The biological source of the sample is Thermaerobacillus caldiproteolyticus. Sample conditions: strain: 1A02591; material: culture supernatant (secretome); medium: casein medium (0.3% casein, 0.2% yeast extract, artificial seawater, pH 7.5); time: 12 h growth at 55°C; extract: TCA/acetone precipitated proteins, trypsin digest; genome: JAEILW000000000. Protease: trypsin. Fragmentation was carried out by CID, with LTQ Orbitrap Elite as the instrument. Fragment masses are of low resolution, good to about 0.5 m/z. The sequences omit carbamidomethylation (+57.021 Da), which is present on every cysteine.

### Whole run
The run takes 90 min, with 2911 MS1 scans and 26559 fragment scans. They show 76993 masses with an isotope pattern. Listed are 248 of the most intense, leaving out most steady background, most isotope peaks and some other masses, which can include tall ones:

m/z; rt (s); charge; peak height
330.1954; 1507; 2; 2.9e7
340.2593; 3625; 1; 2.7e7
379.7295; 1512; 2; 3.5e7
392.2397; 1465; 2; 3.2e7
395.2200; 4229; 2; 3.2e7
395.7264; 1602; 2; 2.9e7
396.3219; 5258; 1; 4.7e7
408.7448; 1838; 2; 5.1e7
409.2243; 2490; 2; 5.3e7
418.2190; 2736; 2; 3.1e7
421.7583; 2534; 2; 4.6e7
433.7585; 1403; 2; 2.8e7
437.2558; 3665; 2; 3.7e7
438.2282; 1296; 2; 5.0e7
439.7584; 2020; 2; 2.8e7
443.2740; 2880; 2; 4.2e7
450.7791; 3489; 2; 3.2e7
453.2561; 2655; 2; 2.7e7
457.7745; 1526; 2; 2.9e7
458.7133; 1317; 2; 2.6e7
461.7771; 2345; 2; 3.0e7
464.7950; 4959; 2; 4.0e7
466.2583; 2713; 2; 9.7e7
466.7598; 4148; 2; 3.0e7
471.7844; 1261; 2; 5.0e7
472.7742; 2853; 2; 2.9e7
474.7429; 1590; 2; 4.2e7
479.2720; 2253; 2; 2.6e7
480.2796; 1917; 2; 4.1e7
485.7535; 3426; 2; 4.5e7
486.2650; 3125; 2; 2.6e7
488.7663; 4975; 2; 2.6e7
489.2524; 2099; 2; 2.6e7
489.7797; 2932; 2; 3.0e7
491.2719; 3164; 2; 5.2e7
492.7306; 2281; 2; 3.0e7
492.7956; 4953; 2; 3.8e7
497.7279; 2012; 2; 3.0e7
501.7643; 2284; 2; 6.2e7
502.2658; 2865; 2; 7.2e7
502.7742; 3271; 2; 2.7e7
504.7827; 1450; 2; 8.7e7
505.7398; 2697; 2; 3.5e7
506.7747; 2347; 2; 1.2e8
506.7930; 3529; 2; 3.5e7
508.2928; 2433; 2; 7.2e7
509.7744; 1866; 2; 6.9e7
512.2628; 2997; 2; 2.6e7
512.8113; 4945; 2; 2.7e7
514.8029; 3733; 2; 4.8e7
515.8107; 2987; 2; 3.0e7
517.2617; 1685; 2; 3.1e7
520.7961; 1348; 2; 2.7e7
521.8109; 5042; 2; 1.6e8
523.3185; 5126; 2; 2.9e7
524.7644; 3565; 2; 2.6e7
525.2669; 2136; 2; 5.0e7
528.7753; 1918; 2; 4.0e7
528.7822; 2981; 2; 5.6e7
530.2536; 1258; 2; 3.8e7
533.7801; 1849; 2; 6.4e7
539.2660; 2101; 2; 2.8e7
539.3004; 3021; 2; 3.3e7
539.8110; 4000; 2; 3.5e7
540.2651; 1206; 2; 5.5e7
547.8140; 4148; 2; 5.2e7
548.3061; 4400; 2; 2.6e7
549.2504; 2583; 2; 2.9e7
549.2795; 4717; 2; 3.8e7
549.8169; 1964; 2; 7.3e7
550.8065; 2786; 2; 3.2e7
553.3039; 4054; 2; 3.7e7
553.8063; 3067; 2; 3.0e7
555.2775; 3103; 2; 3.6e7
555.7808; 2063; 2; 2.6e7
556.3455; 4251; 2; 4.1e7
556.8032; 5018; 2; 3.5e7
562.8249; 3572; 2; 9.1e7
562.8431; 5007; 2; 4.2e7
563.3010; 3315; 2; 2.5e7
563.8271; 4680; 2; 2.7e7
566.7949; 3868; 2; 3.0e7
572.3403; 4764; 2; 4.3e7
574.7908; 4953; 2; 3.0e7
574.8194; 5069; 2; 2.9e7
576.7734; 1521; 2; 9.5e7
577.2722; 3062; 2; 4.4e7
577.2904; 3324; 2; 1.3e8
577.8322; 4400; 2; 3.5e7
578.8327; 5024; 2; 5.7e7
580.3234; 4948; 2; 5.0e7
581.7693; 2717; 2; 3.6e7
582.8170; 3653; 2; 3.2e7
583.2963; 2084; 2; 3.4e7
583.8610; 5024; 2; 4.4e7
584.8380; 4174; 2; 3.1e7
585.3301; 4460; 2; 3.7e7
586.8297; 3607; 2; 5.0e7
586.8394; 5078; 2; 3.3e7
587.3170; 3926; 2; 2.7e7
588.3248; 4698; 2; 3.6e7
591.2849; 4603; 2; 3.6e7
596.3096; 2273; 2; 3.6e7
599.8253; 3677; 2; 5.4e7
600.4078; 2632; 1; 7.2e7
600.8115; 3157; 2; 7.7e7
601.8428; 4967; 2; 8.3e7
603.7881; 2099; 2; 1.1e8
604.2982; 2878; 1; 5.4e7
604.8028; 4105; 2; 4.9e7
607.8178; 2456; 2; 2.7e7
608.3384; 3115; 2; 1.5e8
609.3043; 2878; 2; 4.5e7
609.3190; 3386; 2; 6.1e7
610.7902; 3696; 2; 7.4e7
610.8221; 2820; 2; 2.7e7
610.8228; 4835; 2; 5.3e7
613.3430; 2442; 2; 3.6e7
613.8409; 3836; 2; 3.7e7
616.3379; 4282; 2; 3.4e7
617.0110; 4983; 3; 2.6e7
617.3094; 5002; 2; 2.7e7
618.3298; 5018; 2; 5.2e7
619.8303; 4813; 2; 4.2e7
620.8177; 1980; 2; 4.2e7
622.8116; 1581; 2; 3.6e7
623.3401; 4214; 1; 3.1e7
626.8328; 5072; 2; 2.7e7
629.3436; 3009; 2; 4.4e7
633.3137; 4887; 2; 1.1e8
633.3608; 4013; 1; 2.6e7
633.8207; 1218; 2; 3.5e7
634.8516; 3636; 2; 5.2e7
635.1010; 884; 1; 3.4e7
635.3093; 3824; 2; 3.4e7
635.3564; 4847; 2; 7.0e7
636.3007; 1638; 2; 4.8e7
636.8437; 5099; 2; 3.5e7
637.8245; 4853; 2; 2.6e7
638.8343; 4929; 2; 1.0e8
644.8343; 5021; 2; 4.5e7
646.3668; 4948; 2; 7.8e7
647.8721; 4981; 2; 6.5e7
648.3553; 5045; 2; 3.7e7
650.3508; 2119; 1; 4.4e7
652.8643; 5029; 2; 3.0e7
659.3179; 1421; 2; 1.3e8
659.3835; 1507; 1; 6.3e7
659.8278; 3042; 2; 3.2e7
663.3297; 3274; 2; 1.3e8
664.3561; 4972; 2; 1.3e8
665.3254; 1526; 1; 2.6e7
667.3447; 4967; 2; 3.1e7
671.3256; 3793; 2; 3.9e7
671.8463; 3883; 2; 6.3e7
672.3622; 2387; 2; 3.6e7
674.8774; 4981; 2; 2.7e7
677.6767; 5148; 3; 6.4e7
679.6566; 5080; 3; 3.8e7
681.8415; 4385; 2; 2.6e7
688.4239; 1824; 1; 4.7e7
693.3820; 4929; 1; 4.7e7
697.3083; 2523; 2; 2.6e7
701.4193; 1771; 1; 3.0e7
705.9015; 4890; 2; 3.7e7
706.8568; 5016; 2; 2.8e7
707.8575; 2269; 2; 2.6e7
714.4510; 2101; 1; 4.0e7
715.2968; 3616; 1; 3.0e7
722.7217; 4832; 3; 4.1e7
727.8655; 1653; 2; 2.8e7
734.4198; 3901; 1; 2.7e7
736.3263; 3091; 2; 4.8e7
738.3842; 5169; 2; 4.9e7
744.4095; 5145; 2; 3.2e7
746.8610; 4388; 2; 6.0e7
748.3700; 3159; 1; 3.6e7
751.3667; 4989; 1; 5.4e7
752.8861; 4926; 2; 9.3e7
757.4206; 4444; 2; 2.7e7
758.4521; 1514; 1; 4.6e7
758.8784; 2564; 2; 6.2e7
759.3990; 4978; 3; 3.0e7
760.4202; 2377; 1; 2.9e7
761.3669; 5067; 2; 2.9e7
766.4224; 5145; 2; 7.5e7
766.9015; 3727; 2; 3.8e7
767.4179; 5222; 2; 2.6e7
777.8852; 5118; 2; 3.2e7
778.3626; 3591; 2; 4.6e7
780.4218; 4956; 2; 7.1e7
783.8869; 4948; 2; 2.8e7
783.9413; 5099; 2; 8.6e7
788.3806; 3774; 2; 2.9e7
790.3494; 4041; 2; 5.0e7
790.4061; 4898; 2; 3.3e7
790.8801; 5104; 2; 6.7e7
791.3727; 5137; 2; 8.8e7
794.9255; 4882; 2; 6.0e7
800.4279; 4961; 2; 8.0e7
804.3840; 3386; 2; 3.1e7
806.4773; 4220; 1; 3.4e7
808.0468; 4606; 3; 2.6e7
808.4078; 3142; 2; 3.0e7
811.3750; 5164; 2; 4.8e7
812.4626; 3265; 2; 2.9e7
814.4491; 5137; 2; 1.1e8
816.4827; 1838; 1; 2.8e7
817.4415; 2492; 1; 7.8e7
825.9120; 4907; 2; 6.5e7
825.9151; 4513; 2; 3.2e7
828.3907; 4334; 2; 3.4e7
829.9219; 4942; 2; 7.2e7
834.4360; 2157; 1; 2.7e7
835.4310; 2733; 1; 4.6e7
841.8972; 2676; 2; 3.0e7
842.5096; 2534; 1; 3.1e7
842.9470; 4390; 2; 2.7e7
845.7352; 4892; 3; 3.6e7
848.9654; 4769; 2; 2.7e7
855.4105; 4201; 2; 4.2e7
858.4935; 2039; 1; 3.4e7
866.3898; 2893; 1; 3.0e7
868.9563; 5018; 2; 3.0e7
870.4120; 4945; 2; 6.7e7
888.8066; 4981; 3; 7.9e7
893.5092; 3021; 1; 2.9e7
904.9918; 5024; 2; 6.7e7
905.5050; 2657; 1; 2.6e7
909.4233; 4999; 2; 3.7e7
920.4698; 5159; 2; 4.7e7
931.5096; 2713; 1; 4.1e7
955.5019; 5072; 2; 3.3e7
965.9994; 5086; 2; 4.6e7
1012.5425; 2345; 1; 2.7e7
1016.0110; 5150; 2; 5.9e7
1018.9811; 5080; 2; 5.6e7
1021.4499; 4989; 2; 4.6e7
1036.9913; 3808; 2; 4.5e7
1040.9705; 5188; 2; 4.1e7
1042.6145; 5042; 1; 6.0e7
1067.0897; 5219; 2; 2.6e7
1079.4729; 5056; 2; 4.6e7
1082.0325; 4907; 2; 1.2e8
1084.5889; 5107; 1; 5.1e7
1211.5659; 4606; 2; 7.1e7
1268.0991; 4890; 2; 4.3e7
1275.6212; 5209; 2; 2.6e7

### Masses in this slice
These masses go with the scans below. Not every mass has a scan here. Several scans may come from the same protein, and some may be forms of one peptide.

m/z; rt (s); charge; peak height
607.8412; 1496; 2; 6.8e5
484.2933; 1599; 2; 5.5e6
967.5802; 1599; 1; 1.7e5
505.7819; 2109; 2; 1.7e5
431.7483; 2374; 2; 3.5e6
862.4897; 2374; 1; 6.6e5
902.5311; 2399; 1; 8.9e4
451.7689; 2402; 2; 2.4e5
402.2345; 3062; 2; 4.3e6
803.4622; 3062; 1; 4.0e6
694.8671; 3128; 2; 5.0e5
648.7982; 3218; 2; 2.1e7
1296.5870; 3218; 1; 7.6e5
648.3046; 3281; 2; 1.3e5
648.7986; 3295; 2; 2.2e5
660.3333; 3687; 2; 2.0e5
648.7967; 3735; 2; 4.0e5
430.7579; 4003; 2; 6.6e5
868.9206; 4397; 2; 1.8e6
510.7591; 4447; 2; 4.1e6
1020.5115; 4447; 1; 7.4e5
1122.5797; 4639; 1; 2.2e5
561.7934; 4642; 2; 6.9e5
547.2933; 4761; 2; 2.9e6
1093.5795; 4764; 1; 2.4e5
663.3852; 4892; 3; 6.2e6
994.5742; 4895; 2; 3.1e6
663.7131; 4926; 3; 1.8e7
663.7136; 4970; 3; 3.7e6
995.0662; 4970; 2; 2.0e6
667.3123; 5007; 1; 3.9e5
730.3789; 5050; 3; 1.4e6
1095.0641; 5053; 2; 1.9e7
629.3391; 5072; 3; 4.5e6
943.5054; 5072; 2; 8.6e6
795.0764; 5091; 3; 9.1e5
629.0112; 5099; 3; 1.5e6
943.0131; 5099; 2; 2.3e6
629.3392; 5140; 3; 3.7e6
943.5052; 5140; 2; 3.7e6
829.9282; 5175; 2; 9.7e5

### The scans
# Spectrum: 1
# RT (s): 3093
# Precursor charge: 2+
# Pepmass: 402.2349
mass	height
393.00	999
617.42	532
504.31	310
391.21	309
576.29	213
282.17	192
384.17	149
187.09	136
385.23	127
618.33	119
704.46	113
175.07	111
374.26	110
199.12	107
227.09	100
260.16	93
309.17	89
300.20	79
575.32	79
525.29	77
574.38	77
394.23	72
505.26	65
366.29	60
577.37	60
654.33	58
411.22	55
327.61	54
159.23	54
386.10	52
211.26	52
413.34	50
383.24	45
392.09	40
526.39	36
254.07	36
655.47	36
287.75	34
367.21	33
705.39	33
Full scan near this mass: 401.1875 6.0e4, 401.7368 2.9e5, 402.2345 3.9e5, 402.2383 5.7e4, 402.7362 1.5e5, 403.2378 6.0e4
Best candidate: VSLLTDR (99%)
Peak identities: 159.23 (a2) | 175.07 (y1) | 187.09 (b2) | 282.17 (b3-H2O) | 300.20 (b3) | 309.17 (y5^2) | 374.26 (y3-NH3) | 391.21 (y3) | 392.09 (y3 iso1) | 393.00 (p-H2O^2) | 413.34 (b4) | 504.31 (y4) | 505.26 (y4 iso1) | 617.42 (y5) | 618.33 (y5 iso1) | 704.46 (y6) | 705.39 (y6 iso1)

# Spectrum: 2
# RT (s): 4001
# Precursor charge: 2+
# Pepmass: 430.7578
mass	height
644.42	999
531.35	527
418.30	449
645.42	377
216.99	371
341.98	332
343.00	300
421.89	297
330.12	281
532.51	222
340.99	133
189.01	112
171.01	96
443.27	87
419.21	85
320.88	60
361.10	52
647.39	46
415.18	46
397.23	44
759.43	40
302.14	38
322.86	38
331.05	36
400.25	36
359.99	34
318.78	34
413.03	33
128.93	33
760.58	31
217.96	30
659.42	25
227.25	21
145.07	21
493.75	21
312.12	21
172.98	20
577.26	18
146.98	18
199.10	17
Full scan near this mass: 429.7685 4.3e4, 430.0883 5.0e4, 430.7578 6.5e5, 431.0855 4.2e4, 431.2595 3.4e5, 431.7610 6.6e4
Best candidate: SELSLAIK (35%) / SELLSAIK (30%) / another sequence or form (35%)
Peak identities (first sequence): 146.98 (y1) | 189.01 (a2) | 199.10 (b2-H2O) | 216.99 (b2) | 302.14 (a3) | 312.12 (b3-H2O) | 322.86 (y6^2) | 330.12 (b3) | 421.89 (p-H2O^2) | 531.35 (y5) | 532.51 (y5 iso1) | 644.42 (y6) | 645.42 (y6 iso1)

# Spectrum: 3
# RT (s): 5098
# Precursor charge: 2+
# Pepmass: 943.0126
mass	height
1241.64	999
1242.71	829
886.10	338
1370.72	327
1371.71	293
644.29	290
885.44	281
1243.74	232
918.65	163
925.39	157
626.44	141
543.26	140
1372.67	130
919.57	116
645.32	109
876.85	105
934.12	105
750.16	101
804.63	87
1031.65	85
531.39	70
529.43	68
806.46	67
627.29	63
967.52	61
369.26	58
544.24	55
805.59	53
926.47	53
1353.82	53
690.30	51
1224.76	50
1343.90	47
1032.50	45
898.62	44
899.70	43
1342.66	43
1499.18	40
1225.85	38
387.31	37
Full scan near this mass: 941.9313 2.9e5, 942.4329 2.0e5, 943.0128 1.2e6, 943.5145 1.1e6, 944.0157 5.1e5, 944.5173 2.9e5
Best candidate: DGTLKEPLLNNFPSIAR (99%)
Peak identities: 369.26 (b4-H2O) | 387.31 (b4) | 543.26 (y5) | 544.24 (y5 iso1) | 644.29 (b6) | 645.32 (b6 iso1) | 690.30 (y6) | 750.16 (y13^2) | 806.46 (y14^2) | 885.44 (y16^2) | 918.65 (y8) | 919.57 (y8 iso1) | 934.12 (p-H2O^2) | 967.52 (b9) | 1031.65 (y9) | 1032.50 (y9 iso1) | 1224.76 (y11-NH3) | 1225.85 (y11-NH3 iso1) | 1241.64 (y11) | 1242.71 (y11 iso1) | 1342.66 (b12) | 1353.82 (y12-NH3) | 1370.72 (y12) | 1371.71 (y12 iso1)

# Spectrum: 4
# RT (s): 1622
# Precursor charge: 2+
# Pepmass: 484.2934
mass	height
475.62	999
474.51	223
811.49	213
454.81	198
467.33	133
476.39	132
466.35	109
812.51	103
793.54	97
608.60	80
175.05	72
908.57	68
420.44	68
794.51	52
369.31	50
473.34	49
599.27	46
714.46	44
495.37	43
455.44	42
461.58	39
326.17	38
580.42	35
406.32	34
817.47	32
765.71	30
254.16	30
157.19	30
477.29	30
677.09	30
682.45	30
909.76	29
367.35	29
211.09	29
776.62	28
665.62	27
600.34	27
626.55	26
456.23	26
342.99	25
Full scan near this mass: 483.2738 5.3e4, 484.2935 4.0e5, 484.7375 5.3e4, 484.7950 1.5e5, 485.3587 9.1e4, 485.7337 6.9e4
Best candidate: RPLQIGQR (99%)
Peak identities: 157.19 (y1-H2O) | 175.05 (y1) | 254.16 (b2) | 367.35 (b3) | 406.32 (y7^2) | 467.33 (a4) | 473.34 (y4) | 475.62 (p-H2O^2) | 495.37 (b4) | 580.42 (a5) | 714.46 (y6) | 793.54 (b7) | 811.49 (y7) | 812.51 (y7 iso1)

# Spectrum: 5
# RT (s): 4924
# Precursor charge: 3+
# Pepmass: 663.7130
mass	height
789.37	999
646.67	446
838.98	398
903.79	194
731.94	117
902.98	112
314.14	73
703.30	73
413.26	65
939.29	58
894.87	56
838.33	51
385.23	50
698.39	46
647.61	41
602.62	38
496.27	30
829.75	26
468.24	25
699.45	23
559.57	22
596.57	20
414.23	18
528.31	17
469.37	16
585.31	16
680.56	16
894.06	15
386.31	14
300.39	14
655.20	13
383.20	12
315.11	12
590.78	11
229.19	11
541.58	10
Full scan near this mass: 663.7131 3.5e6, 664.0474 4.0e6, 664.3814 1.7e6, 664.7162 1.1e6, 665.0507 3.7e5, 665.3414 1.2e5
Best candidate: LAEVN(deam)GIPLNRPLQIGQR (55%) / LAEVNGIPLNRPLQIGQ(deam)R (5%) / LAEVNGIPLNRPLQ(deam)IGQR (5%) / another sequence or form (35%)
Peak identities (first sequence): 314.14 (b3) | 385.23 (a4) | 413.26 (b4) | 414.23 (b4 iso1) | 559.57 (y15^3) | 602.62 (y16^3) | 646.67 (y11^2) | 698.39 (b7) | 699.45 (b7 iso1) | 703.30 (y12^2) | 789.37 (y14^2) | 838.98 (y15^2) | 902.98 (y16^2)

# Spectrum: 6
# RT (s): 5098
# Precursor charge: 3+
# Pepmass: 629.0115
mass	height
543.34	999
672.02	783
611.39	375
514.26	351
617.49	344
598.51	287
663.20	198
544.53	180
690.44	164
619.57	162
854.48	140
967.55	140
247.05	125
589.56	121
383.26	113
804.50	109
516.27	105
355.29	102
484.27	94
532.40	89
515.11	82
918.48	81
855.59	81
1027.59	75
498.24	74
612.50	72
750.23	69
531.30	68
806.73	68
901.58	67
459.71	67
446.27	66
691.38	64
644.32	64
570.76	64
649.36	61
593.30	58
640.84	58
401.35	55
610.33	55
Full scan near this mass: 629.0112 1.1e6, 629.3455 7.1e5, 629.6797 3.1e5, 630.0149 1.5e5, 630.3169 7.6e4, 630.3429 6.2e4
Same neutral mass as scan 3, at another charge and at about the same time. Recurring here: scan 3's b6, b9, y5, y6, y8, y13^2 and y14^2.
Best candidate: DGTLKEPLLNNFPSIAR (99%)
Peak identities: 446.27 (y4) | 459.71 (y8^2) | 484.27 (b9^2) | 498.24 (b5-NH3) | 516.27 (y9^2) | 543.34 (y5) | 544.53 (y5 iso1) | 589.56 (b11-H2O^2) | 598.51 (b11^2) | 644.32 (b6) | 672.02 (b12^2) | 690.44 (y6) | 691.38 (y6 iso1) | 750.23 (y13^2) | 804.50 (y7) | 806.73 (y14^2) | 854.48 (b8) | 855.59 (b8 iso1) | 918.48 (y8) | 967.55 (b9)

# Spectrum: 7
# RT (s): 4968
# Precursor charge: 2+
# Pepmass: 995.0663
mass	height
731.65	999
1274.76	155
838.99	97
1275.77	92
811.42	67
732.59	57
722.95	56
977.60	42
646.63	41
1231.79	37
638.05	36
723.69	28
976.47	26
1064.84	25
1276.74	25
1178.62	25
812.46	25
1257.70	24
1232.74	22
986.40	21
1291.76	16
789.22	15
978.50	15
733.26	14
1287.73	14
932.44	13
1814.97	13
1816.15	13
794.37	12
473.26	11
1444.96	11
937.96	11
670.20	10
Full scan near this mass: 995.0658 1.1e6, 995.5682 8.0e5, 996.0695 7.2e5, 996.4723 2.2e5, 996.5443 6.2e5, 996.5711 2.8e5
Relative to scan 4, this peptide measures about 1021.55 Da heavier. The peaks in common include scan 4's y4 and y7. Shifted by that mass: scan 4's b7 to 1814.97 (b17 here).
Best candidate: LAEVN(deam)GIPLNRPLQIGQR (90%)
Peak identities: 473.26 (y4) | 646.63 (y11^2) | 731.65 (y13^2) | 811.42 (y7) | 812.46 (y7 iso1) | 1178.62 (b11) | 1257.70 (b12-H2O) | 1274.76 (y11-NH3) | 1814.97 (b17) | 1816.15 (b17 iso1)

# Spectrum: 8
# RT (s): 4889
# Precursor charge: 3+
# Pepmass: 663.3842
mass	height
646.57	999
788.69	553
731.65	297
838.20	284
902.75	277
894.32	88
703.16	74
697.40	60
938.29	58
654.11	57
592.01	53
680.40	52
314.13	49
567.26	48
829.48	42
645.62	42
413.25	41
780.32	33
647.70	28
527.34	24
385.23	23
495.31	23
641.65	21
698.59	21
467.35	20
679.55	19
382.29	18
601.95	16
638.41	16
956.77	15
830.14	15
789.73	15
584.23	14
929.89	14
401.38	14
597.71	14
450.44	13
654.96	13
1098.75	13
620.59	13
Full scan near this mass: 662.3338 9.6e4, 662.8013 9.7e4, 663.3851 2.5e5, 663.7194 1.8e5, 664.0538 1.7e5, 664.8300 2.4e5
Best candidate: LAEVNGIPLNRPLQIGQR (90%)
Peak identities: 314.13 (b3) | 385.23 (a4) | 413.25 (b4) | 527.34 (b5) | 567.26 (b6-NH3) | 646.57 (y11^2) | 680.40 (b7-NH3) | 703.16 (y12^2) | 731.65 (y13^2) | 788.69 (y14^2) | 838.20 (y15^2) | 894.32 (y16-NH3^2) | 902.75 (y16^2) | 938.29 (y17^2)

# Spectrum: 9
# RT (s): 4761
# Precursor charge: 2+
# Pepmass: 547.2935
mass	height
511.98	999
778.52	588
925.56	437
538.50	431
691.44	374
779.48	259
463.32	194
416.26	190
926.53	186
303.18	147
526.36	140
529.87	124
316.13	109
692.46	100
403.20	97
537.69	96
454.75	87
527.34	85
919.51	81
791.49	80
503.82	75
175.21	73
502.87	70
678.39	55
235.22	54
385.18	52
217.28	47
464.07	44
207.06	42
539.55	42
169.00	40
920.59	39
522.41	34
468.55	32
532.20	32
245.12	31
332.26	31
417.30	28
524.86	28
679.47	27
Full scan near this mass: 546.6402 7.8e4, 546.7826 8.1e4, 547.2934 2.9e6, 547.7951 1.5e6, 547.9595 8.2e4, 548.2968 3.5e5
Best candidate: APFSFQIQR (99%)
Peak identities: 169.00 (b2) | 175.21 (y1) | 303.18 (y2) | 316.13 (b3) | 385.18 (b4-H2O) | 403.20 (b4) | 416.26 (y3) | 417.30 (y3 iso1) | 463.32 (y7^2) | 502.87 (y8-H2O^2) | 511.98 (y8^2) | 522.41 (a5) | 526.36 (y4-H2O) | 538.50 (p-H2O^2) | 678.39 (b6) | 679.47 (b6 iso1) | 691.44 (y5) | 692.46 (y5 iso1) | 778.52 (y6) | 779.48 (y6 iso1) | 791.49 (b7) | 919.51 (b8) | 920.59 (b8 iso1) | 925.56 (y7) | 926.53 (y7 iso1)

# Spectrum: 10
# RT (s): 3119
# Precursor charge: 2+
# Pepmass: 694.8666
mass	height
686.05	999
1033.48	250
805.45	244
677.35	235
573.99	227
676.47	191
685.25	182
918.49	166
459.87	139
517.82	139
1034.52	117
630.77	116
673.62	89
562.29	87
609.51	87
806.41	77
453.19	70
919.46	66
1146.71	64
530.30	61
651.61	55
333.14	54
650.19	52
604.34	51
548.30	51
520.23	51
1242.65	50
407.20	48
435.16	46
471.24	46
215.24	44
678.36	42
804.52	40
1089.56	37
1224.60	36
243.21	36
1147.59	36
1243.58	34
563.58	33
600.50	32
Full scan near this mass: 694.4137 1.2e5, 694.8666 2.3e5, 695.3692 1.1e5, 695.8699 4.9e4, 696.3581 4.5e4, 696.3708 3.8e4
Best candidate: ELIDLNETKGEK (99%)
Peak identities: 215.24 (a2) | 243.21 (b2) | 333.14 (y3) | 453.19 (b4-H2O) | 459.87 (y8^2) | 471.24 (b4) | 562.29 (y5) | 573.99 (y10^2) | 630.77 (y11^2) | 686.05 (p-H2O^2) | 805.45 (y7) | 806.41 (y7 iso1) | 918.49 (y8) | 919.46 (y8 iso1) | 1033.48 (y9) | 1034.52 (y9 iso1) | 1146.71 (y10) | 1147.59 (y10 iso1) | 1224.60 (b11-H2O)

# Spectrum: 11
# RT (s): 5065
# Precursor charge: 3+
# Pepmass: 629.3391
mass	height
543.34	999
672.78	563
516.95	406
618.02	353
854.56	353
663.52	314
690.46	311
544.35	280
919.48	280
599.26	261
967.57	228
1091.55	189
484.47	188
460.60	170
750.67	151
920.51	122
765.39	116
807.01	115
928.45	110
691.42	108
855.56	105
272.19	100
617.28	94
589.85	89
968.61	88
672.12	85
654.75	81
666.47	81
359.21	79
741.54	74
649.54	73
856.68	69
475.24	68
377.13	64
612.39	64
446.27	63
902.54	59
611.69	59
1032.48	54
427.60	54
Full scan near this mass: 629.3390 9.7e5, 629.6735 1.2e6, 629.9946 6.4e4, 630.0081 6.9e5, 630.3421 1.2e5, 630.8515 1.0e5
Best candidate: DGTLKEPLLNN(deam)FPSIAR (50%) / DGTLKEPLLN(deam)NFPSIAR (50%)
Peak identities (first sequence): 272.19 (y5^2) | 359.21 (y3) | 446.27 (y4) | 460.60 (y8^2) | 475.24 (b9-H2O^2) | 484.47 (b9^2) | 516.95 (y9^2) | 543.34 (y5) | 544.35 (y5 iso1) | 589.85 (b11-H2O^2) | 599.26 (b11^2) | 663.52 (b12-H2O^2) | 672.78 (b12^2) | 690.46 (y6) | 691.42 (y6 iso1) | 750.67 (y13^2) | 807.01 (y14^2) | 854.56 (b8) | 855.56 (b8 iso1) | 902.54 (y8-NH3) | 919.48 (y8) | 920.51 (y8 iso1) | 967.57 (b9) | 968.61 (b9 iso1) | 1032.48 (y9)

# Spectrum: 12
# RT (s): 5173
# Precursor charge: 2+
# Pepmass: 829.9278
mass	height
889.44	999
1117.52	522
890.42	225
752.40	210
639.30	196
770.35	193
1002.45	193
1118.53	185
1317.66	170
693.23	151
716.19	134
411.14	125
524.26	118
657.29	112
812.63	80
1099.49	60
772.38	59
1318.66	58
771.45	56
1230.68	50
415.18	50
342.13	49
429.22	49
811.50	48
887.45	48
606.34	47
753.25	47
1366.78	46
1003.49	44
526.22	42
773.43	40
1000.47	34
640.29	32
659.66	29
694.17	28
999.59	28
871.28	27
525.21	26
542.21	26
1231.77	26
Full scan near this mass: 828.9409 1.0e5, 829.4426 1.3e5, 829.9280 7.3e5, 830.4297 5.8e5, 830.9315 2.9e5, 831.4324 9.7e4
Best candidate: DIISIDLPVSGDSAEK (99%)
Peak identities: 342.13 (b3) | 411.14 (b4-H2O) | 429.22 (b4) | 524.26 (b5-H2O) | 542.21 (b5) | 606.34 (y6) | 639.30 (b6-H2O) | 657.29 (b6) | 693.23 (y7) | 694.17 (y7 iso1) | 716.19 (y14^2) | 752.40 (b7-H2O) | 753.25 (b7-H2O iso1) | 770.35 (b7) | 771.45 (b7 iso1) | 772.38 (y15^2) | 889.44 (y9) | 890.42 (y9 iso1) | 1002.45 (y10) | 1003.49 (y10 iso1) | 1099.49 (y11-H2O) | 1117.52 (y11) | 1118.53 (y11 iso1) | 1230.68 (y12) | 1231.77 (y12 iso1) | 1317.66 (y13) | 1318.66 (y13 iso1)

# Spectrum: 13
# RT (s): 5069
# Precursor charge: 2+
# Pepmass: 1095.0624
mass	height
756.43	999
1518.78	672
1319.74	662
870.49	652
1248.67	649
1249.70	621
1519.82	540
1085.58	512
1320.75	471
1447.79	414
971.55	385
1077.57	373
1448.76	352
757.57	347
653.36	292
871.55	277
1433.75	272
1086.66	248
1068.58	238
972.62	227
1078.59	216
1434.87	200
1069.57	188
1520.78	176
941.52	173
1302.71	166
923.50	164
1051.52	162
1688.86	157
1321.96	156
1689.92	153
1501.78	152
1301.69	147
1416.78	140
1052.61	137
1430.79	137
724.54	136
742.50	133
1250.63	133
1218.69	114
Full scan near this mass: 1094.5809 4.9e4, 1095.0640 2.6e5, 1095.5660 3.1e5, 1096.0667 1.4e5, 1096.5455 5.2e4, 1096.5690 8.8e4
Best candidate: GQTLTGIAQAYNTNPEEIIR (90%)
Peak identities: 653.36 (b7-H2O) | 724.54 (y12^2 or b8-H2O) | 742.50 (b8) | 756.43 (y6) | 757.57 (y6 iso1) | 870.49 (y7 or b9) | 923.50 (b10-H2O) | 941.52 (b10) | 971.55 (y8) | 972.62 (y8 iso1) | 1068.58 (y9-NH3) | 1069.57 (y9-NH3 iso1) | 1085.58 (y9) | 1086.66 (y9 iso1) | 1218.69 (b12) | 1248.67 (y10) | 1249.70 (y10 iso1) | 1301.69 (b13-H2O or y11-H2O) | 1302.71 (b13-NH3 or y11-NH3) | 1319.74 (y11) | 1320.75 (y11 iso1) | 1416.78 (b14-NH3) | 1430.79 (y12-NH3) | 1433.75 (b14) | 1434.87 (b14 iso1) | 1447.79 (y12) | 1448.76 (y12 iso1) | 1501.78 (y13-NH3) | 1518.78 (y13) | 1519.82 (y13 iso1) | 1688.86 (y15) | 1689.92 (y15 iso1)

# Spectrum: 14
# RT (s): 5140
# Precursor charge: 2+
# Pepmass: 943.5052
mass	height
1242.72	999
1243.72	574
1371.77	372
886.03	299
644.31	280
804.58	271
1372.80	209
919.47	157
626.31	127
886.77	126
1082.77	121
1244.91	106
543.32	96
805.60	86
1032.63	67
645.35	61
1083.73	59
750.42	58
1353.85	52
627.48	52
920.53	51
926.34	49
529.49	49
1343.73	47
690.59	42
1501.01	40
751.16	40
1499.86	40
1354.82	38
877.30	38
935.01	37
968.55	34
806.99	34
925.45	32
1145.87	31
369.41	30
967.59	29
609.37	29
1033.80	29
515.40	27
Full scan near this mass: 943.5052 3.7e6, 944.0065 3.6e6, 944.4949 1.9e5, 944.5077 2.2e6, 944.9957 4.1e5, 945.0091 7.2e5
Compared with scan 6, this peptide measures about 0.98 Da heavier. Shared peaks include scan 6's b6, b9, y5, y6, y7, y13^2 and y14^2.
Best candidate: DGTLKEPLLN(deam)NFPSIAR (95%)
Peak identities: 515.40 (b5) | 543.32 (y5) | 626.31 (b6-H2O) | 644.31 (b6) | 645.35 (b6 iso1) | 690.59 (y6) | 750.42 (y13^2) | 804.58 (y7) | 805.60 (y7 iso1) | 806.99 (y14^2) | 886.03 (y16^2) | 919.47 (y8) | 920.53 (y8 iso1) | 967.59 (b9) | 1032.63 (y9) | 1033.80 (y9 iso1) | 1082.77 (b10) | 1083.73 (b10 iso1) | 1242.72 (y11) | 1243.72 (y11 iso1) | 1343.73 (b12) | 1353.85 (y12-H2O) | 1371.77 (y12) | 1372.80 (y12 iso1)

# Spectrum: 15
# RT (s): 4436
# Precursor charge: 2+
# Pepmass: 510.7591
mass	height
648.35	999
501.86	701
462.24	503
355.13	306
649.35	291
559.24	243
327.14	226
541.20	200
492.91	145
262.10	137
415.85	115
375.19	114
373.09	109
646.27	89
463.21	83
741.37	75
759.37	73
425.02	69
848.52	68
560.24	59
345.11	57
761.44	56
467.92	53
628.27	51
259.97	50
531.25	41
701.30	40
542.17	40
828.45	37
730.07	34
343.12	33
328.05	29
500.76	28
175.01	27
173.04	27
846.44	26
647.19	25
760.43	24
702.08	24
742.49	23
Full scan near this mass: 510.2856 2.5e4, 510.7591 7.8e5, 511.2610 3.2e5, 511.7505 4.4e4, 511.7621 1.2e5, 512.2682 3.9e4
Best candidate: GDSLWSISR (99%)
Peak identities: 173.04 (b2) | 175.01 (y1) | 259.97 (b3) | 262.10 (y2) | 355.13 (b4-H2O) | 373.09 (b4) | 375.19 (y3) | 415.85 (y7-H2O^2) | 462.24 (y4) | 463.21 (y4 iso1) | 501.86 (p-H2O^2) | 531.25 (a5) | 541.20 (b5-H2O) | 542.17 (b5-H2O iso1) | 559.24 (b5) | 560.24 (b5 iso1) | 628.27 (b6-H2O) | 646.27 (b6) | 647.19 (b6 iso1) | 648.35 (y5) | 649.35 (y5 iso1) | 741.37 (b7-H2O) | 742.49 (b7-H2O iso1) | 759.37 (b7) | 760.43 (b7 iso1) | 761.44 (y6) | 828.45 (b8-H2O) | 846.44 (b8) | 848.52 (y7)

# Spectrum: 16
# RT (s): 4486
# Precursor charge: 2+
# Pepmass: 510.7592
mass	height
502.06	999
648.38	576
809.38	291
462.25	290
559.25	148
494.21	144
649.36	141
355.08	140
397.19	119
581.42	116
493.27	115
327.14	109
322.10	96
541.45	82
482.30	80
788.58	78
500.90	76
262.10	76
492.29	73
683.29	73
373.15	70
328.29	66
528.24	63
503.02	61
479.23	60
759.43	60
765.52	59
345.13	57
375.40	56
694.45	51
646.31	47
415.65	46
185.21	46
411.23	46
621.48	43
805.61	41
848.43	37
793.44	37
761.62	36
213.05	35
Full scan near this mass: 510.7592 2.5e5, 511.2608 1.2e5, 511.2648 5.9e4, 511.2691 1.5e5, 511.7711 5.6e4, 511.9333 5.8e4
Same precursor as scan 15. The peaks in common include scan 15's b4, b5, b6, b7, y2, y4, y5 and y7.
Best candidate: GDSLWSISR (99%)
Peak identities: 262.10 (y2) | 345.13 (a4) | 355.08 (b4-H2O) | 373.15 (b4) | 462.25 (y4) | 482.30 (y8^2) | 502.06 (p-H2O^2) | 559.25 (b5) | 646.31 (b6) | 648.38 (y5) | 649.36 (y5 iso1) | 759.43 (b7) | 848.43 (y7)

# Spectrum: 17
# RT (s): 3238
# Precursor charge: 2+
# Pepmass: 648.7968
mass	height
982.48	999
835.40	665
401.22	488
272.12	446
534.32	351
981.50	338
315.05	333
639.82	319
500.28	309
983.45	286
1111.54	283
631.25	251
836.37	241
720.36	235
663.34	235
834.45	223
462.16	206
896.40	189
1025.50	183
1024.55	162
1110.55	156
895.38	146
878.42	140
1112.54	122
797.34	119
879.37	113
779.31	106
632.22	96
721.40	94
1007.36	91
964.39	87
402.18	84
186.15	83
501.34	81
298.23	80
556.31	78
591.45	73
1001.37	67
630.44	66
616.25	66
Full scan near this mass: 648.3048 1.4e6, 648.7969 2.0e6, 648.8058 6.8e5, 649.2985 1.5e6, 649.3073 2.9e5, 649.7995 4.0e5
Best candidate: NAEFN(deam)GYVEPR (98%)
Peak identities: 186.15 (b2) | 272.12 (y2) | 298.23 (b3-NH3) | 315.05 (b3) | 401.22 (y3) | 402.18 (y3 iso1) | 462.16 (b4) | 500.28 (y4) | 501.34 (y4 iso1) | 556.31 (y9^2) | 616.25 (b6-H2O) | 639.82 (p-H2O^2) | 663.34 (y5) | 720.36 (y6) | 721.40 (y6 iso1) | 779.31 (b7-H2O) | 797.34 (b7) | 835.40 (y7) | 836.37 (y7 iso1) | 878.42 (b8-H2O) | 896.40 (b8) | 964.39 (y8-H2O) | 982.48 (y8) | 983.45 (y8 iso1) | 1007.36 (b9-H2O) | 1025.50 (b9) | 1111.54 (y9) | 1112.54 (y9 iso1)

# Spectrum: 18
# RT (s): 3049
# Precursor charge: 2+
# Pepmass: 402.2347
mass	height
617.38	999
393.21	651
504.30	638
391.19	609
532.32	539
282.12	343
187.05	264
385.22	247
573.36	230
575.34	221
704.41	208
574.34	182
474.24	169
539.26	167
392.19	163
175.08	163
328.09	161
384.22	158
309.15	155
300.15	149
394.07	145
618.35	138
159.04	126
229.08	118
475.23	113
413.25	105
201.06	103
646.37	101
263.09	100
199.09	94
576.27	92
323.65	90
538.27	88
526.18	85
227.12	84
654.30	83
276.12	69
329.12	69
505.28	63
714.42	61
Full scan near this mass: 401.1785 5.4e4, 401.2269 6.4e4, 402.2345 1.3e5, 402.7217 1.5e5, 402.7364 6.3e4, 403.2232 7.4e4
Same precursor as scan 1. The peaks in common include that scan's b3, b4, y1, y3, y4, y5, y5^2 and y6.
Best candidate: VSLLTDR (99%)
Peak identities: 159.04 (a2) | 175.08 (y1) | 187.05 (b2) | 282.12 (b3-H2O) | 300.15 (b3) | 309.15 (y5^2) | 391.19 (y3) | 392.19 (y3 iso1) | 393.21 (p-H2O^2) | 413.25 (b4) | 504.30 (y4) | 505.28 (y4 iso1) | 617.38 (y5) | 618.35 (y5 iso1) | 704.41 (y6)

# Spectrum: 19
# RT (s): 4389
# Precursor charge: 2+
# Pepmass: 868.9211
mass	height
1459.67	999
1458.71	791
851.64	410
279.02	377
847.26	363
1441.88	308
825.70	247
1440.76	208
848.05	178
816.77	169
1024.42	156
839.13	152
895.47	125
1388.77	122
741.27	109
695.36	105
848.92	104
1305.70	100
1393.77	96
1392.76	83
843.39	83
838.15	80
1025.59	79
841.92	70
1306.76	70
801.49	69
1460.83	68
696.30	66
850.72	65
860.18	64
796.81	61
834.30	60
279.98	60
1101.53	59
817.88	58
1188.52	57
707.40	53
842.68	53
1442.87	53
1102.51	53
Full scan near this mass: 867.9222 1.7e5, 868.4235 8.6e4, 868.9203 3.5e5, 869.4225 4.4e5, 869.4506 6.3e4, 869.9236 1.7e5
Best candidate: GTSVSPALETSASQAAPY (90%)
Peak identities: 279.02 (y2) | 695.36 (b8-H2O) | 707.40 (y7) | 860.18 (p-H2O^2) | 895.47 (y9) | 1024.42 (y10) | 1025.59 (y10 iso1) | 1101.53 (b12) | 1188.52 (b13) | 1305.70 (y13) | 1306.76 (y13 iso1) | 1392.76 (y14) | 1440.76 (b16-H2O) | 1458.71 (b16)

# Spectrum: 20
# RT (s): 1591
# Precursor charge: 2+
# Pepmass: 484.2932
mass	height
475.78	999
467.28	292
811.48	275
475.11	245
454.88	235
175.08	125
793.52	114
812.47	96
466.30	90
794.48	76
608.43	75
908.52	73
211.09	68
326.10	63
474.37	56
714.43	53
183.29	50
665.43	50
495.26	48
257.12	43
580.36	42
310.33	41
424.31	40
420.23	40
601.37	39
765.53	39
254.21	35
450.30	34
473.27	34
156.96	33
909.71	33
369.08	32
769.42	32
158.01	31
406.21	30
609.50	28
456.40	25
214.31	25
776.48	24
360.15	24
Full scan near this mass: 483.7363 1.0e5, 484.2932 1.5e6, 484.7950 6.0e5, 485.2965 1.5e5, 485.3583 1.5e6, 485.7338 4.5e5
Same precursor as scan 4. Recurring here: that scan's b2, b4, b7, y1, y4, y6, y7 and y7^2.
Best candidate: RPLQIGQR (99%)
Peak identities: 175.08 (y1) | 254.21 (b2) | 360.15 (y3) | 406.21 (y7^2) | 467.28 (a4) | 473.27 (y4) | 475.78 (p-H2O^2) | 495.26 (b4) | 580.36 (a5) | 601.37 (y5) | 608.43 (b5) | 609.50 (b5 iso1) | 665.43 (b6) | 714.43 (y6) | 765.53 (a7) | 776.48 (b7-NH3) | 793.52 (b7) | 811.48 (y7) | 812.47 (y7 iso1)

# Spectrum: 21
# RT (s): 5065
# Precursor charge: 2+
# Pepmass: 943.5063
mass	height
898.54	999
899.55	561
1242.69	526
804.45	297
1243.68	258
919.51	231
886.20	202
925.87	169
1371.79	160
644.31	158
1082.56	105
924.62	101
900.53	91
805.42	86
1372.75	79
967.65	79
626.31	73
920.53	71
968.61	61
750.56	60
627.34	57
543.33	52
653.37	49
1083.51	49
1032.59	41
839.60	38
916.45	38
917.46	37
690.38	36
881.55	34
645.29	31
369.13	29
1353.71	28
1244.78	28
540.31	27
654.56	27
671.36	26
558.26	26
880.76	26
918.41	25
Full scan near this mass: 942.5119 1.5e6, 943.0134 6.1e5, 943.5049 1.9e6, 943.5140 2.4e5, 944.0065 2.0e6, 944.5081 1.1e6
Same precursor as scan 14. Shared peaks include scan 14's y6, y7, y8, y9, y11, y12, y13^2 and y16^2.
Best candidate: DGTLKEPLLN(deam)NFPSIAR (95%)
Peak identities: 369.13 (b4-H2O) | 543.33 (y5) | 626.31 (b6-H2O) | 644.31 (b6) | 645.29 (b6 iso1) | 690.38 (y6) | 750.56 (y13^2) | 804.45 (y7) | 805.42 (y7 iso1) | 886.20 (y16^2) | 919.51 (y8) | 920.53 (y8 iso1) | 967.65 (b9) | 968.61 (b9 iso1) | 1032.59 (y9) | 1082.56 (b10) | 1083.51 (b10 iso1) | 1242.69 (y11) | 1243.68 (y11 iso1) | 1353.71 (y12-H2O) | 1371.79 (y12) | 1372.75 (y12 iso1)

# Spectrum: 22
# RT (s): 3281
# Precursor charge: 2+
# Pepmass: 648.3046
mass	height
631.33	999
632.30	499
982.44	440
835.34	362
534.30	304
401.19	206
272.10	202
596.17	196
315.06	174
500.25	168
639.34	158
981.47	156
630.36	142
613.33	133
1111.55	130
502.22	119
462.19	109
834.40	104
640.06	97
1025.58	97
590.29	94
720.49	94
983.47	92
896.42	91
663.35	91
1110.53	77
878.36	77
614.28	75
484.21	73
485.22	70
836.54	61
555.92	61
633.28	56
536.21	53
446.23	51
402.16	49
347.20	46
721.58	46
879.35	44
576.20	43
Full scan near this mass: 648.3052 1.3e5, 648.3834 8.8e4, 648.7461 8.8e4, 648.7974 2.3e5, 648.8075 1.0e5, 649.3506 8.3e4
Relative to scan 17, the neutral mass is about 0.98 Da lighter. Shared peaks include scan 17's b3, b4, y2, y3, y4, y5, y6 and y9^2.
Best candidate: NAEFNGYVEPR (99%)
Peak identities: 272.10 (y2) | 315.06 (b3) | 401.19 (y3) | 402.16 (y3 iso1) | 462.19 (b4) | 500.25 (y4) | 555.92 (y9^2) | 576.20 (b5) | 633.28 (b6) | 639.34 (p-H2O^2) | 640.06 (p-NH3^2) | 663.35 (y5) | 720.49 (y6) | 721.58 (y6 iso1) | 834.40 (y7) | 878.36 (b8-NH3) | 879.35 (b8-NH3 iso1) | 981.47 (y8) | 1110.53 (y9)

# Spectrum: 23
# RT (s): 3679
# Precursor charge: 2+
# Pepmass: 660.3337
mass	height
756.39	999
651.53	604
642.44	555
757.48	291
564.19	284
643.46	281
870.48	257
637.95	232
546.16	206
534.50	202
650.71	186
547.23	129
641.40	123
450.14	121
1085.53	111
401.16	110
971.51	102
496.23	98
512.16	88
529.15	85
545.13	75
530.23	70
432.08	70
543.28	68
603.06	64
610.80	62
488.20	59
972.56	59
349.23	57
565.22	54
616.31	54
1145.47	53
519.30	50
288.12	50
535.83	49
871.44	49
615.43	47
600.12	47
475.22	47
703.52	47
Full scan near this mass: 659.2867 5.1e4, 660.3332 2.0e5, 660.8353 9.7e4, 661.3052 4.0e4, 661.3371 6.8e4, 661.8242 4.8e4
Compared with scan 13, the neutral mass is about 869.46 Da lighter. The peaks in common include that scan's y6, y8 and y9. Moved by the same mass: that scan's b12 to 349.23 (b3 here), b14 to 564.19 (b5 here).
Best candidate: AYNTNPEEIIR (99%)
Peak identities: 288.12 (y2) | 349.23 (b3) | 401.16 (y3) | 432.08 (b4-H2O) | 450.14 (b4) | 543.28 (y9^2) | 546.16 (b5-H2O) | 564.19 (b5) | 565.22 (b5 iso1) | 641.40 (y5-H2O) | 651.53 (p-H2O^2) | 756.39 (y6) | 757.48 (y6 iso1) | 870.48 (y7) | 871.44 (y7 iso1) | 971.51 (y8) | 972.56 (y8 iso1) | 1085.53 (y9) | 1145.47 (b10)

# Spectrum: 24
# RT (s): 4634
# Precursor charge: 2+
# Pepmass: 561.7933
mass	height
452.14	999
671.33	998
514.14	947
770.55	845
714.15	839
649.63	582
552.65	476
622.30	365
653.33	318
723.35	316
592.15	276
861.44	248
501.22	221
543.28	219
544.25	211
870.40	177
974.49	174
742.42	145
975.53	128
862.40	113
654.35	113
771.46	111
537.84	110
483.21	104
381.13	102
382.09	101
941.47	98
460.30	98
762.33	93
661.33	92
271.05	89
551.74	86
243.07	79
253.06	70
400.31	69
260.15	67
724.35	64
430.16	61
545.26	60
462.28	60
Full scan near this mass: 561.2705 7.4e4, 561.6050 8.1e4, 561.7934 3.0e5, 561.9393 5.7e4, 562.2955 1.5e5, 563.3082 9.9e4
Relative to scan 13, this peptide measures about 1066.54 Da lighter. The peaks in common include scan 13's b8 and b10. Moved by the same mass: that scan's y11 to 253.06 (y2 here), y12 to 381.13 (y3 here), y13 to 452.14 (y4 here), y15 to 622.30 (y6 here).
Best candidate: GQTLTGIAQAY (99%)
Peak identities: 253.06 (y2) | 381.13 (y3) | 400.31 (b4) | 452.14 (y4) | 483.21 (b5-H2O) | 501.22 (b5) | 552.65 (p-H2O^2) | 622.30 (y6) | 653.33 (b7-H2O) | 671.33 (b7) | 723.35 (y7) | 742.42 (b8) | 870.40 (b9) | 941.47 (b10)

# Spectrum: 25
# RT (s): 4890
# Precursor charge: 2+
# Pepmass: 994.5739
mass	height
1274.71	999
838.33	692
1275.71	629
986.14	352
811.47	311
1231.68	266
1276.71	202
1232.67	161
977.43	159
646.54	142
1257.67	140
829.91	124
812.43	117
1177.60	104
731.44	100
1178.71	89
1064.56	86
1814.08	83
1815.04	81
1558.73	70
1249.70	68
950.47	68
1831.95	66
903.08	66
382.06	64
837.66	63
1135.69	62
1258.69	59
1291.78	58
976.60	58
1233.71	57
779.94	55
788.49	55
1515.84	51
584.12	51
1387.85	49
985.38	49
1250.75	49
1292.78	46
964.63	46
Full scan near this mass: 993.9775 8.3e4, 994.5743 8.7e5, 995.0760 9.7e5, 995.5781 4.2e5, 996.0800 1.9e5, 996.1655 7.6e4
Same neutral mass as scan 8, at another charge and at about the same time. Shared peaks include that scan's y11^2, y13^2, y14^2 and y15^2.
Best candidate: LAEVNGIPLNRPLQIGQR (99%)
Peak identities: 646.54 (y11^2) | 731.44 (y13^2) | 788.49 (y14^2) | 811.47 (y7) | 812.43 (y7 iso1) | 838.33 (y15^2) | 950.47 (y8-NH3) | 1064.56 (y9-NH3) | 1177.60 (b11) | 1178.71 (b11 iso1) | 1257.67 (b12-NH3) | 1258.69 (b12-NH3 iso1) | 1274.71 (b12) | 1275.71 (b12 iso1) | 1291.78 (y11) | 1292.78 (y11 iso1) | 1515.84 (b14) | 1558.73 (y14-NH3) | 1814.08 (b17) | 1815.04 (b17 iso1)

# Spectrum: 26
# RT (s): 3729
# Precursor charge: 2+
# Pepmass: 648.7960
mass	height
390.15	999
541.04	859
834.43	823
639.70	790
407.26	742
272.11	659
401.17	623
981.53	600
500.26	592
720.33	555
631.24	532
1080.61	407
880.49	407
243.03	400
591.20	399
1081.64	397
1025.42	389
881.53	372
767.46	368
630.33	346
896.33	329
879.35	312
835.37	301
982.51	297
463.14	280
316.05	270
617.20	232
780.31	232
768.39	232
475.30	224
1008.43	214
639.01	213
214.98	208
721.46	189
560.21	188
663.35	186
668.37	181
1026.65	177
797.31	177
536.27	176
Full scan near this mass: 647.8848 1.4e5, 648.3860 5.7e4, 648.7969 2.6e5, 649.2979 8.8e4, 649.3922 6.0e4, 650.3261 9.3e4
The same precursor as scan 17, but 8 min later. A modification may sit on another residue here, which would move the fragments between the two sites. Shared peaks include that scan's b7, b8, b9, y2, y3, y4, y5 and y6.
Best candidate: N(deam)AEFNGYVEPR (98%)
Peak identities: 272.11 (y2) | 316.05 (b3) | 401.17 (y3) | 463.14 (b4) | 500.26 (y4) | 560.21 (b5-NH3) | 591.20 (y10^2) | 617.20 (b6-NH3) | 639.70 (p-H2O^2) | 663.35 (y5) | 720.33 (y6) | 721.46 (y6 iso1) | 780.31 (b7-NH3) | 797.31 (b7) | 834.43 (y7) | 835.37 (y7 iso1) | 879.35 (b8-NH3) | 896.33 (b8) | 981.53 (y8) | 982.51 (y8 iso1) | 1008.43 (b9-NH3) | 1025.42 (b9)

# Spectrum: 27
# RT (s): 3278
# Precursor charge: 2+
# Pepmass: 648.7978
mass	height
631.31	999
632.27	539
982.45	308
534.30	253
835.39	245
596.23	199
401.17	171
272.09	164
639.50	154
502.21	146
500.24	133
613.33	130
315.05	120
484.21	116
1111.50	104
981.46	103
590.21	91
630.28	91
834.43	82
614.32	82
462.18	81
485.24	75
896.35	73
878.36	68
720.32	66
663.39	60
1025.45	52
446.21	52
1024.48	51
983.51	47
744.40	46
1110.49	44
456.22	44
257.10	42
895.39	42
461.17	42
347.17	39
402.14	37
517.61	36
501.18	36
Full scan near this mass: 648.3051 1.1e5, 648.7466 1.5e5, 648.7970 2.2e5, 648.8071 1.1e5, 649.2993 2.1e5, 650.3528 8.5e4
The same precursor as scan 17. Recurring here: scan 17's y2, y3, y4, y5, y6, y7, y8 and y9.
Best candidate: NAEFN(deam)GYVEPR (98%)
Peak identities: 272.09 (y2) | 315.05 (b3) | 401.17 (y3) | 402.14 (y3 iso1) | 462.18 (b4) | 500.24 (y4) | 501.18 (y4 iso1) | 663.39 (y5) | 720.32 (y6) | 835.39 (y7) | 878.36 (b8-H2O) | 896.35 (b8) | 982.45 (y8) | 983.51 (y8 iso1) | 1025.45 (b9) | 1111.50 (y9)

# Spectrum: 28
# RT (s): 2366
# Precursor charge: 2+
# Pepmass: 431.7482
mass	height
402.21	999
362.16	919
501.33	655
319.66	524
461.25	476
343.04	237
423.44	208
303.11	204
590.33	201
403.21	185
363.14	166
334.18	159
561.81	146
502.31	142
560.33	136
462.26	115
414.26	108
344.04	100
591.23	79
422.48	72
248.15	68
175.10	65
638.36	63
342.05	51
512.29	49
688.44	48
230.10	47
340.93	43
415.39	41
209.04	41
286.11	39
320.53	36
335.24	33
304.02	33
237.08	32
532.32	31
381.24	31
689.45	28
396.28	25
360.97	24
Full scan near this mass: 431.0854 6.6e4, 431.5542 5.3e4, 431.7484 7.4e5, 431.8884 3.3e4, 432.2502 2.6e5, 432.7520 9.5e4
Best candidate: (pyro)-QIHVVQR (99%)
Peak identities: 175.10 (y1) | 286.11 (y2-NH3) | 303.11 (y2) | 319.66 (y5^2) | 334.18 (a3) | 362.16 (b3) | 363.14 (b3 iso1) | 402.21 (y3) | 403.21 (y3 iso1) | 461.25 (b4) | 462.26 (b4 iso1) | 501.33 (y4) | 502.31 (y4 iso1) | 532.32 (a5) | 560.33 (b5) | 638.36 (y5) | 688.44 (b6) | 689.45 (b6 iso1)

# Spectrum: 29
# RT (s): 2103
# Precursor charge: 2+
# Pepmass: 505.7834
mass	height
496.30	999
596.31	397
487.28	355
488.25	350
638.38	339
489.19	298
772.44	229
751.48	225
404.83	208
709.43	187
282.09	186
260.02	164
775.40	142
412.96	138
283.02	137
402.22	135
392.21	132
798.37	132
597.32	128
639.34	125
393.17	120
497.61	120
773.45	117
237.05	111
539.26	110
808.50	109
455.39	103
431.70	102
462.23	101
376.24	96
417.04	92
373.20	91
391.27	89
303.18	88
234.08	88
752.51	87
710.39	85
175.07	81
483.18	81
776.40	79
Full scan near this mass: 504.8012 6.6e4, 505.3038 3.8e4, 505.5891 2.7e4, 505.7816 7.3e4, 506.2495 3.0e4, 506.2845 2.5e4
Compared with scan 28, the neutral mass is about 148.07 Da heavier. Shared peaks include scan 28's y1, y2, y3 and y5.
Best candidate: MQIHVVQR (65%) / another sequence or form (35%)
Peak identities: 175.07 (y1) | 260.02 (b2) | 303.18 (y2) | 373.20 (b3) | 376.24 (y6^2) | 402.22 (y3) | 496.30 (p-H2O^2) | 638.38 (y5) | 639.34 (y5 iso1) | 751.48 (y6) | 752.51 (y6 iso1)

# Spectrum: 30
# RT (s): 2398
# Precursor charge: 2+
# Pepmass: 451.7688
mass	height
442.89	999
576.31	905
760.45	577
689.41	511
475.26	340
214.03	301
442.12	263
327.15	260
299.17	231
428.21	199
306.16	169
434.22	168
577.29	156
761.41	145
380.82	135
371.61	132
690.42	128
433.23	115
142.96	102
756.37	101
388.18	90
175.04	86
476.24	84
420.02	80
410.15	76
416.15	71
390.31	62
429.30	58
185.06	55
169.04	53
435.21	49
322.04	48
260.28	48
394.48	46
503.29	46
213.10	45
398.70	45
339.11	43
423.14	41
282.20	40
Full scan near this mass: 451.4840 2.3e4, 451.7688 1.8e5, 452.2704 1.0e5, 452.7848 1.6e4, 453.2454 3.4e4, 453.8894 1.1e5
Best candidate: AAALTSQLK (99%)
Peak identities: 142.96 (b2) | 214.03 (b3) | 260.28 (y2) | 299.17 (a4) | 327.15 (b4) | 380.82 (y7^2) | 388.18 (y3) | 410.15 (b5-H2O) | 416.15 (y8^2) | 428.21 (b5) | 429.30 (b5 iso1) | 442.89 (p-H2O^2) | 475.26 (y4) | 476.24 (y4 iso1) | 576.31 (y5) | 577.29 (y5 iso1) | 689.41 (y6) | 690.42 (y6 iso1) | 756.37 (b8) | 760.45 (y7) | 761.41 (y7 iso1)

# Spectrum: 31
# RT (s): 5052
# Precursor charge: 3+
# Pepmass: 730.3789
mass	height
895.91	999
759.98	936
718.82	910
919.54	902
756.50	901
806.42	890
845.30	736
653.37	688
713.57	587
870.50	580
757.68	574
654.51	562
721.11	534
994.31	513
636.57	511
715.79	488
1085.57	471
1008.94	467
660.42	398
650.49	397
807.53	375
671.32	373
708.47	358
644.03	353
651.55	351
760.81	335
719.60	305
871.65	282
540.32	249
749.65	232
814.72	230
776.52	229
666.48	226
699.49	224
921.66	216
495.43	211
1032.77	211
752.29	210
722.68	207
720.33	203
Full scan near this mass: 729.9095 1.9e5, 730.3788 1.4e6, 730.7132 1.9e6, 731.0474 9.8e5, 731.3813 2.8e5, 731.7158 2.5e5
Best candidate: GQTLTGIAQAYNTNPEEIIR (90%)
Peak identities: 540.32 (b6-H2O) | 653.37 (b7-H2O) | 660.42 (y11^2 or b13^2) | 671.32 (b7) | 756.50 (y6) | 757.68 (y6 iso1) | 759.98 (y13^2) | 845.30 (y15^2) | 870.50 (y7 or b9) | 895.91 (y16^2) | 1085.57 (y9)

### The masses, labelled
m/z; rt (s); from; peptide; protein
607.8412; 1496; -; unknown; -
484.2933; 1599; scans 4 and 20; RPLQIGQR; Spore germination protein (A0A7V9ZAC4)
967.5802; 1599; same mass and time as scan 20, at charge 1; RPLQIGQR; Spore germination protein (A0A7V9ZAC4)
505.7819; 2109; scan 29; MQIHVVQR (uncertain); Spore germination protein (A0A7V9ZAC4), if the peptide is right
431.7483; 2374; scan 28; (pyro)-QIHVVQR; Spore germination protein (A0A7V9ZAC4)
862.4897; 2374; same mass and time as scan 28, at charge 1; (pyro)-QIHVVQR; Spore germination protein (A0A7V9ZAC4)
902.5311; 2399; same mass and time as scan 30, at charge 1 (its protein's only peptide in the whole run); AAALTSQLK; coaBC (rests on one peptide)
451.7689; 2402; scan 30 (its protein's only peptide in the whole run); AAALTSQLK; coaBC (rests on one peptide)
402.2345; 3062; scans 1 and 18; VSLLTDR; Uncharacterized protein (A0A7W0BXV7)
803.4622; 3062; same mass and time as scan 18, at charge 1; VSLLTDR; Uncharacterized protein (A0A7W0BXV7)
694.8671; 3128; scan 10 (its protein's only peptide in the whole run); ELIDLNETKGEK; ATP-dependent protease ClpP protease subunit (A0A7W0BZY7) (rests on one peptide)
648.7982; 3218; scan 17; NAEFN(deam)GYVEPR; Spore germination protein (A0A7V9ZAC4)
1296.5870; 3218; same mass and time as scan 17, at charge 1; NAEFN(deam)GYVEPR; Spore germination protein (A0A7V9ZAC4)
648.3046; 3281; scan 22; NAEFNGYVEPR; Spore germination protein (A0A7V9ZAC4)
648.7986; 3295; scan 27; NAEFN(deam)GYVEPR; Spore germination protein (A0A7V9ZAC4)
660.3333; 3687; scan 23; AYNTNPEEIIR; Spore germination protein (A0A7V9ZAC4)
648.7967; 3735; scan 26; N(deam)AEFNGYVEPR; Spore germination protein (A0A7V9ZAC4)
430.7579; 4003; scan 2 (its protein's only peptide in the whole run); SELSLAIK (only a guess); icmF, if the peptide is right (rests on one peptide)
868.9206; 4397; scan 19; GTSVSPALETSASQAAPY; Spore germination protein (A0A7V9ZAC4)
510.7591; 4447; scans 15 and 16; GDSLWSISR; Spore germination protein (A0A7V9ZAC4)
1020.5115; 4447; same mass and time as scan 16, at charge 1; GDSLWSISR; Spore germination protein (A0A7V9ZAC4)
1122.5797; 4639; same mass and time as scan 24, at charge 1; GQTLTGIAQAY; Spore germination protein (A0A7V9ZAC4)
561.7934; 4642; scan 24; GQTLTGIAQAY; Spore germination protein (A0A7V9ZAC4)
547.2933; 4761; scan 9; APFSFQIQR; Spore germination protein (A0A7V9ZAC4)
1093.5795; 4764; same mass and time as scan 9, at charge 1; APFSFQIQR; Spore germination protein (A0A7V9ZAC4)
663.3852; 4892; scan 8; LAEVNGIPLNRPLQIGQR; Spore germination protein (A0A7V9ZAC4)
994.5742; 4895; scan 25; LAEVNGIPLNRPLQIGQR; Spore germination protein (A0A7V9ZAC4)
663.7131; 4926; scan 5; LAEVN(deam)GIPLNRPLQIGQR (uncertain); Spore germination protein (A0A7V9ZAC4), if the peptide is right
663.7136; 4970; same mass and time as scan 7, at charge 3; LAEVN(deam)GIPLNRPLQIGQR; Spore germination protein (A0A7V9ZAC4)
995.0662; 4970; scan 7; LAEVN(deam)GIPLNRPLQIGQR; Spore germination protein (A0A7V9ZAC4)
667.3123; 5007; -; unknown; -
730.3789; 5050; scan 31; GQTLTGIAQAYNTNPEEIIR; Spore germination protein (A0A7V9ZAC4)
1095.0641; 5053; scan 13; GQTLTGIAQAYNTNPEEIIR; Spore germination protein (A0A7V9ZAC4)
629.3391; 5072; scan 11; DGTLKEPLLNN(deam)FPSIAR (site uncertain); Spore germination protein (A0A7V9ZAC4)
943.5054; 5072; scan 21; DGTLKEPLLN(deam)NFPSIAR; Spore germination protein (A0A7V9ZAC4)
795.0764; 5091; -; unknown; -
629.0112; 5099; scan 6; DGTLKEPLLNNFPSIAR; Spore germination protein (A0A7V9ZAC4)
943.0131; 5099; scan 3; DGTLKEPLLNNFPSIAR; Spore germination protein (A0A7V9ZAC4)
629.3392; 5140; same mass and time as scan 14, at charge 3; DGTLKEPLLN(deam)NFPSIAR; Spore germination protein (A0A7V9ZAC4)
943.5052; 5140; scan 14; DGTLKEPLLN(deam)NFPSIAR; Spore germination protein (A0A7V9ZAC4)
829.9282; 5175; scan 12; DIISIDLPVSGDSAEK; Uncharacterized protein (A0A7W0BXV7)

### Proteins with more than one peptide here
- Scans 1, 12 and 18: 2 peptides of Uncharacterized protein (HNR31_001727, A0A7W0BXV7, Thermaerobacillus caldiproteolyticus). These scans cover residues 91-97 and 112-127 of its 133 residues.
- Scans 3, 4, 6, 7, 8, 9, 11, 13, 14, 15, 16, 17, 19, 20, 21, 22, 23, 24, 25, 26, 27, 28 and 31: 11 peptides of Spore germination protein (HNR31_003768, A0A7V9ZAC4, Thermaerobacillus caldiproteolyticus). These scans cover residues 2-28, 58-66, 75-92, 102-130 and 135-160 of its 428 residues. Scans 5 and 29 may belong here too.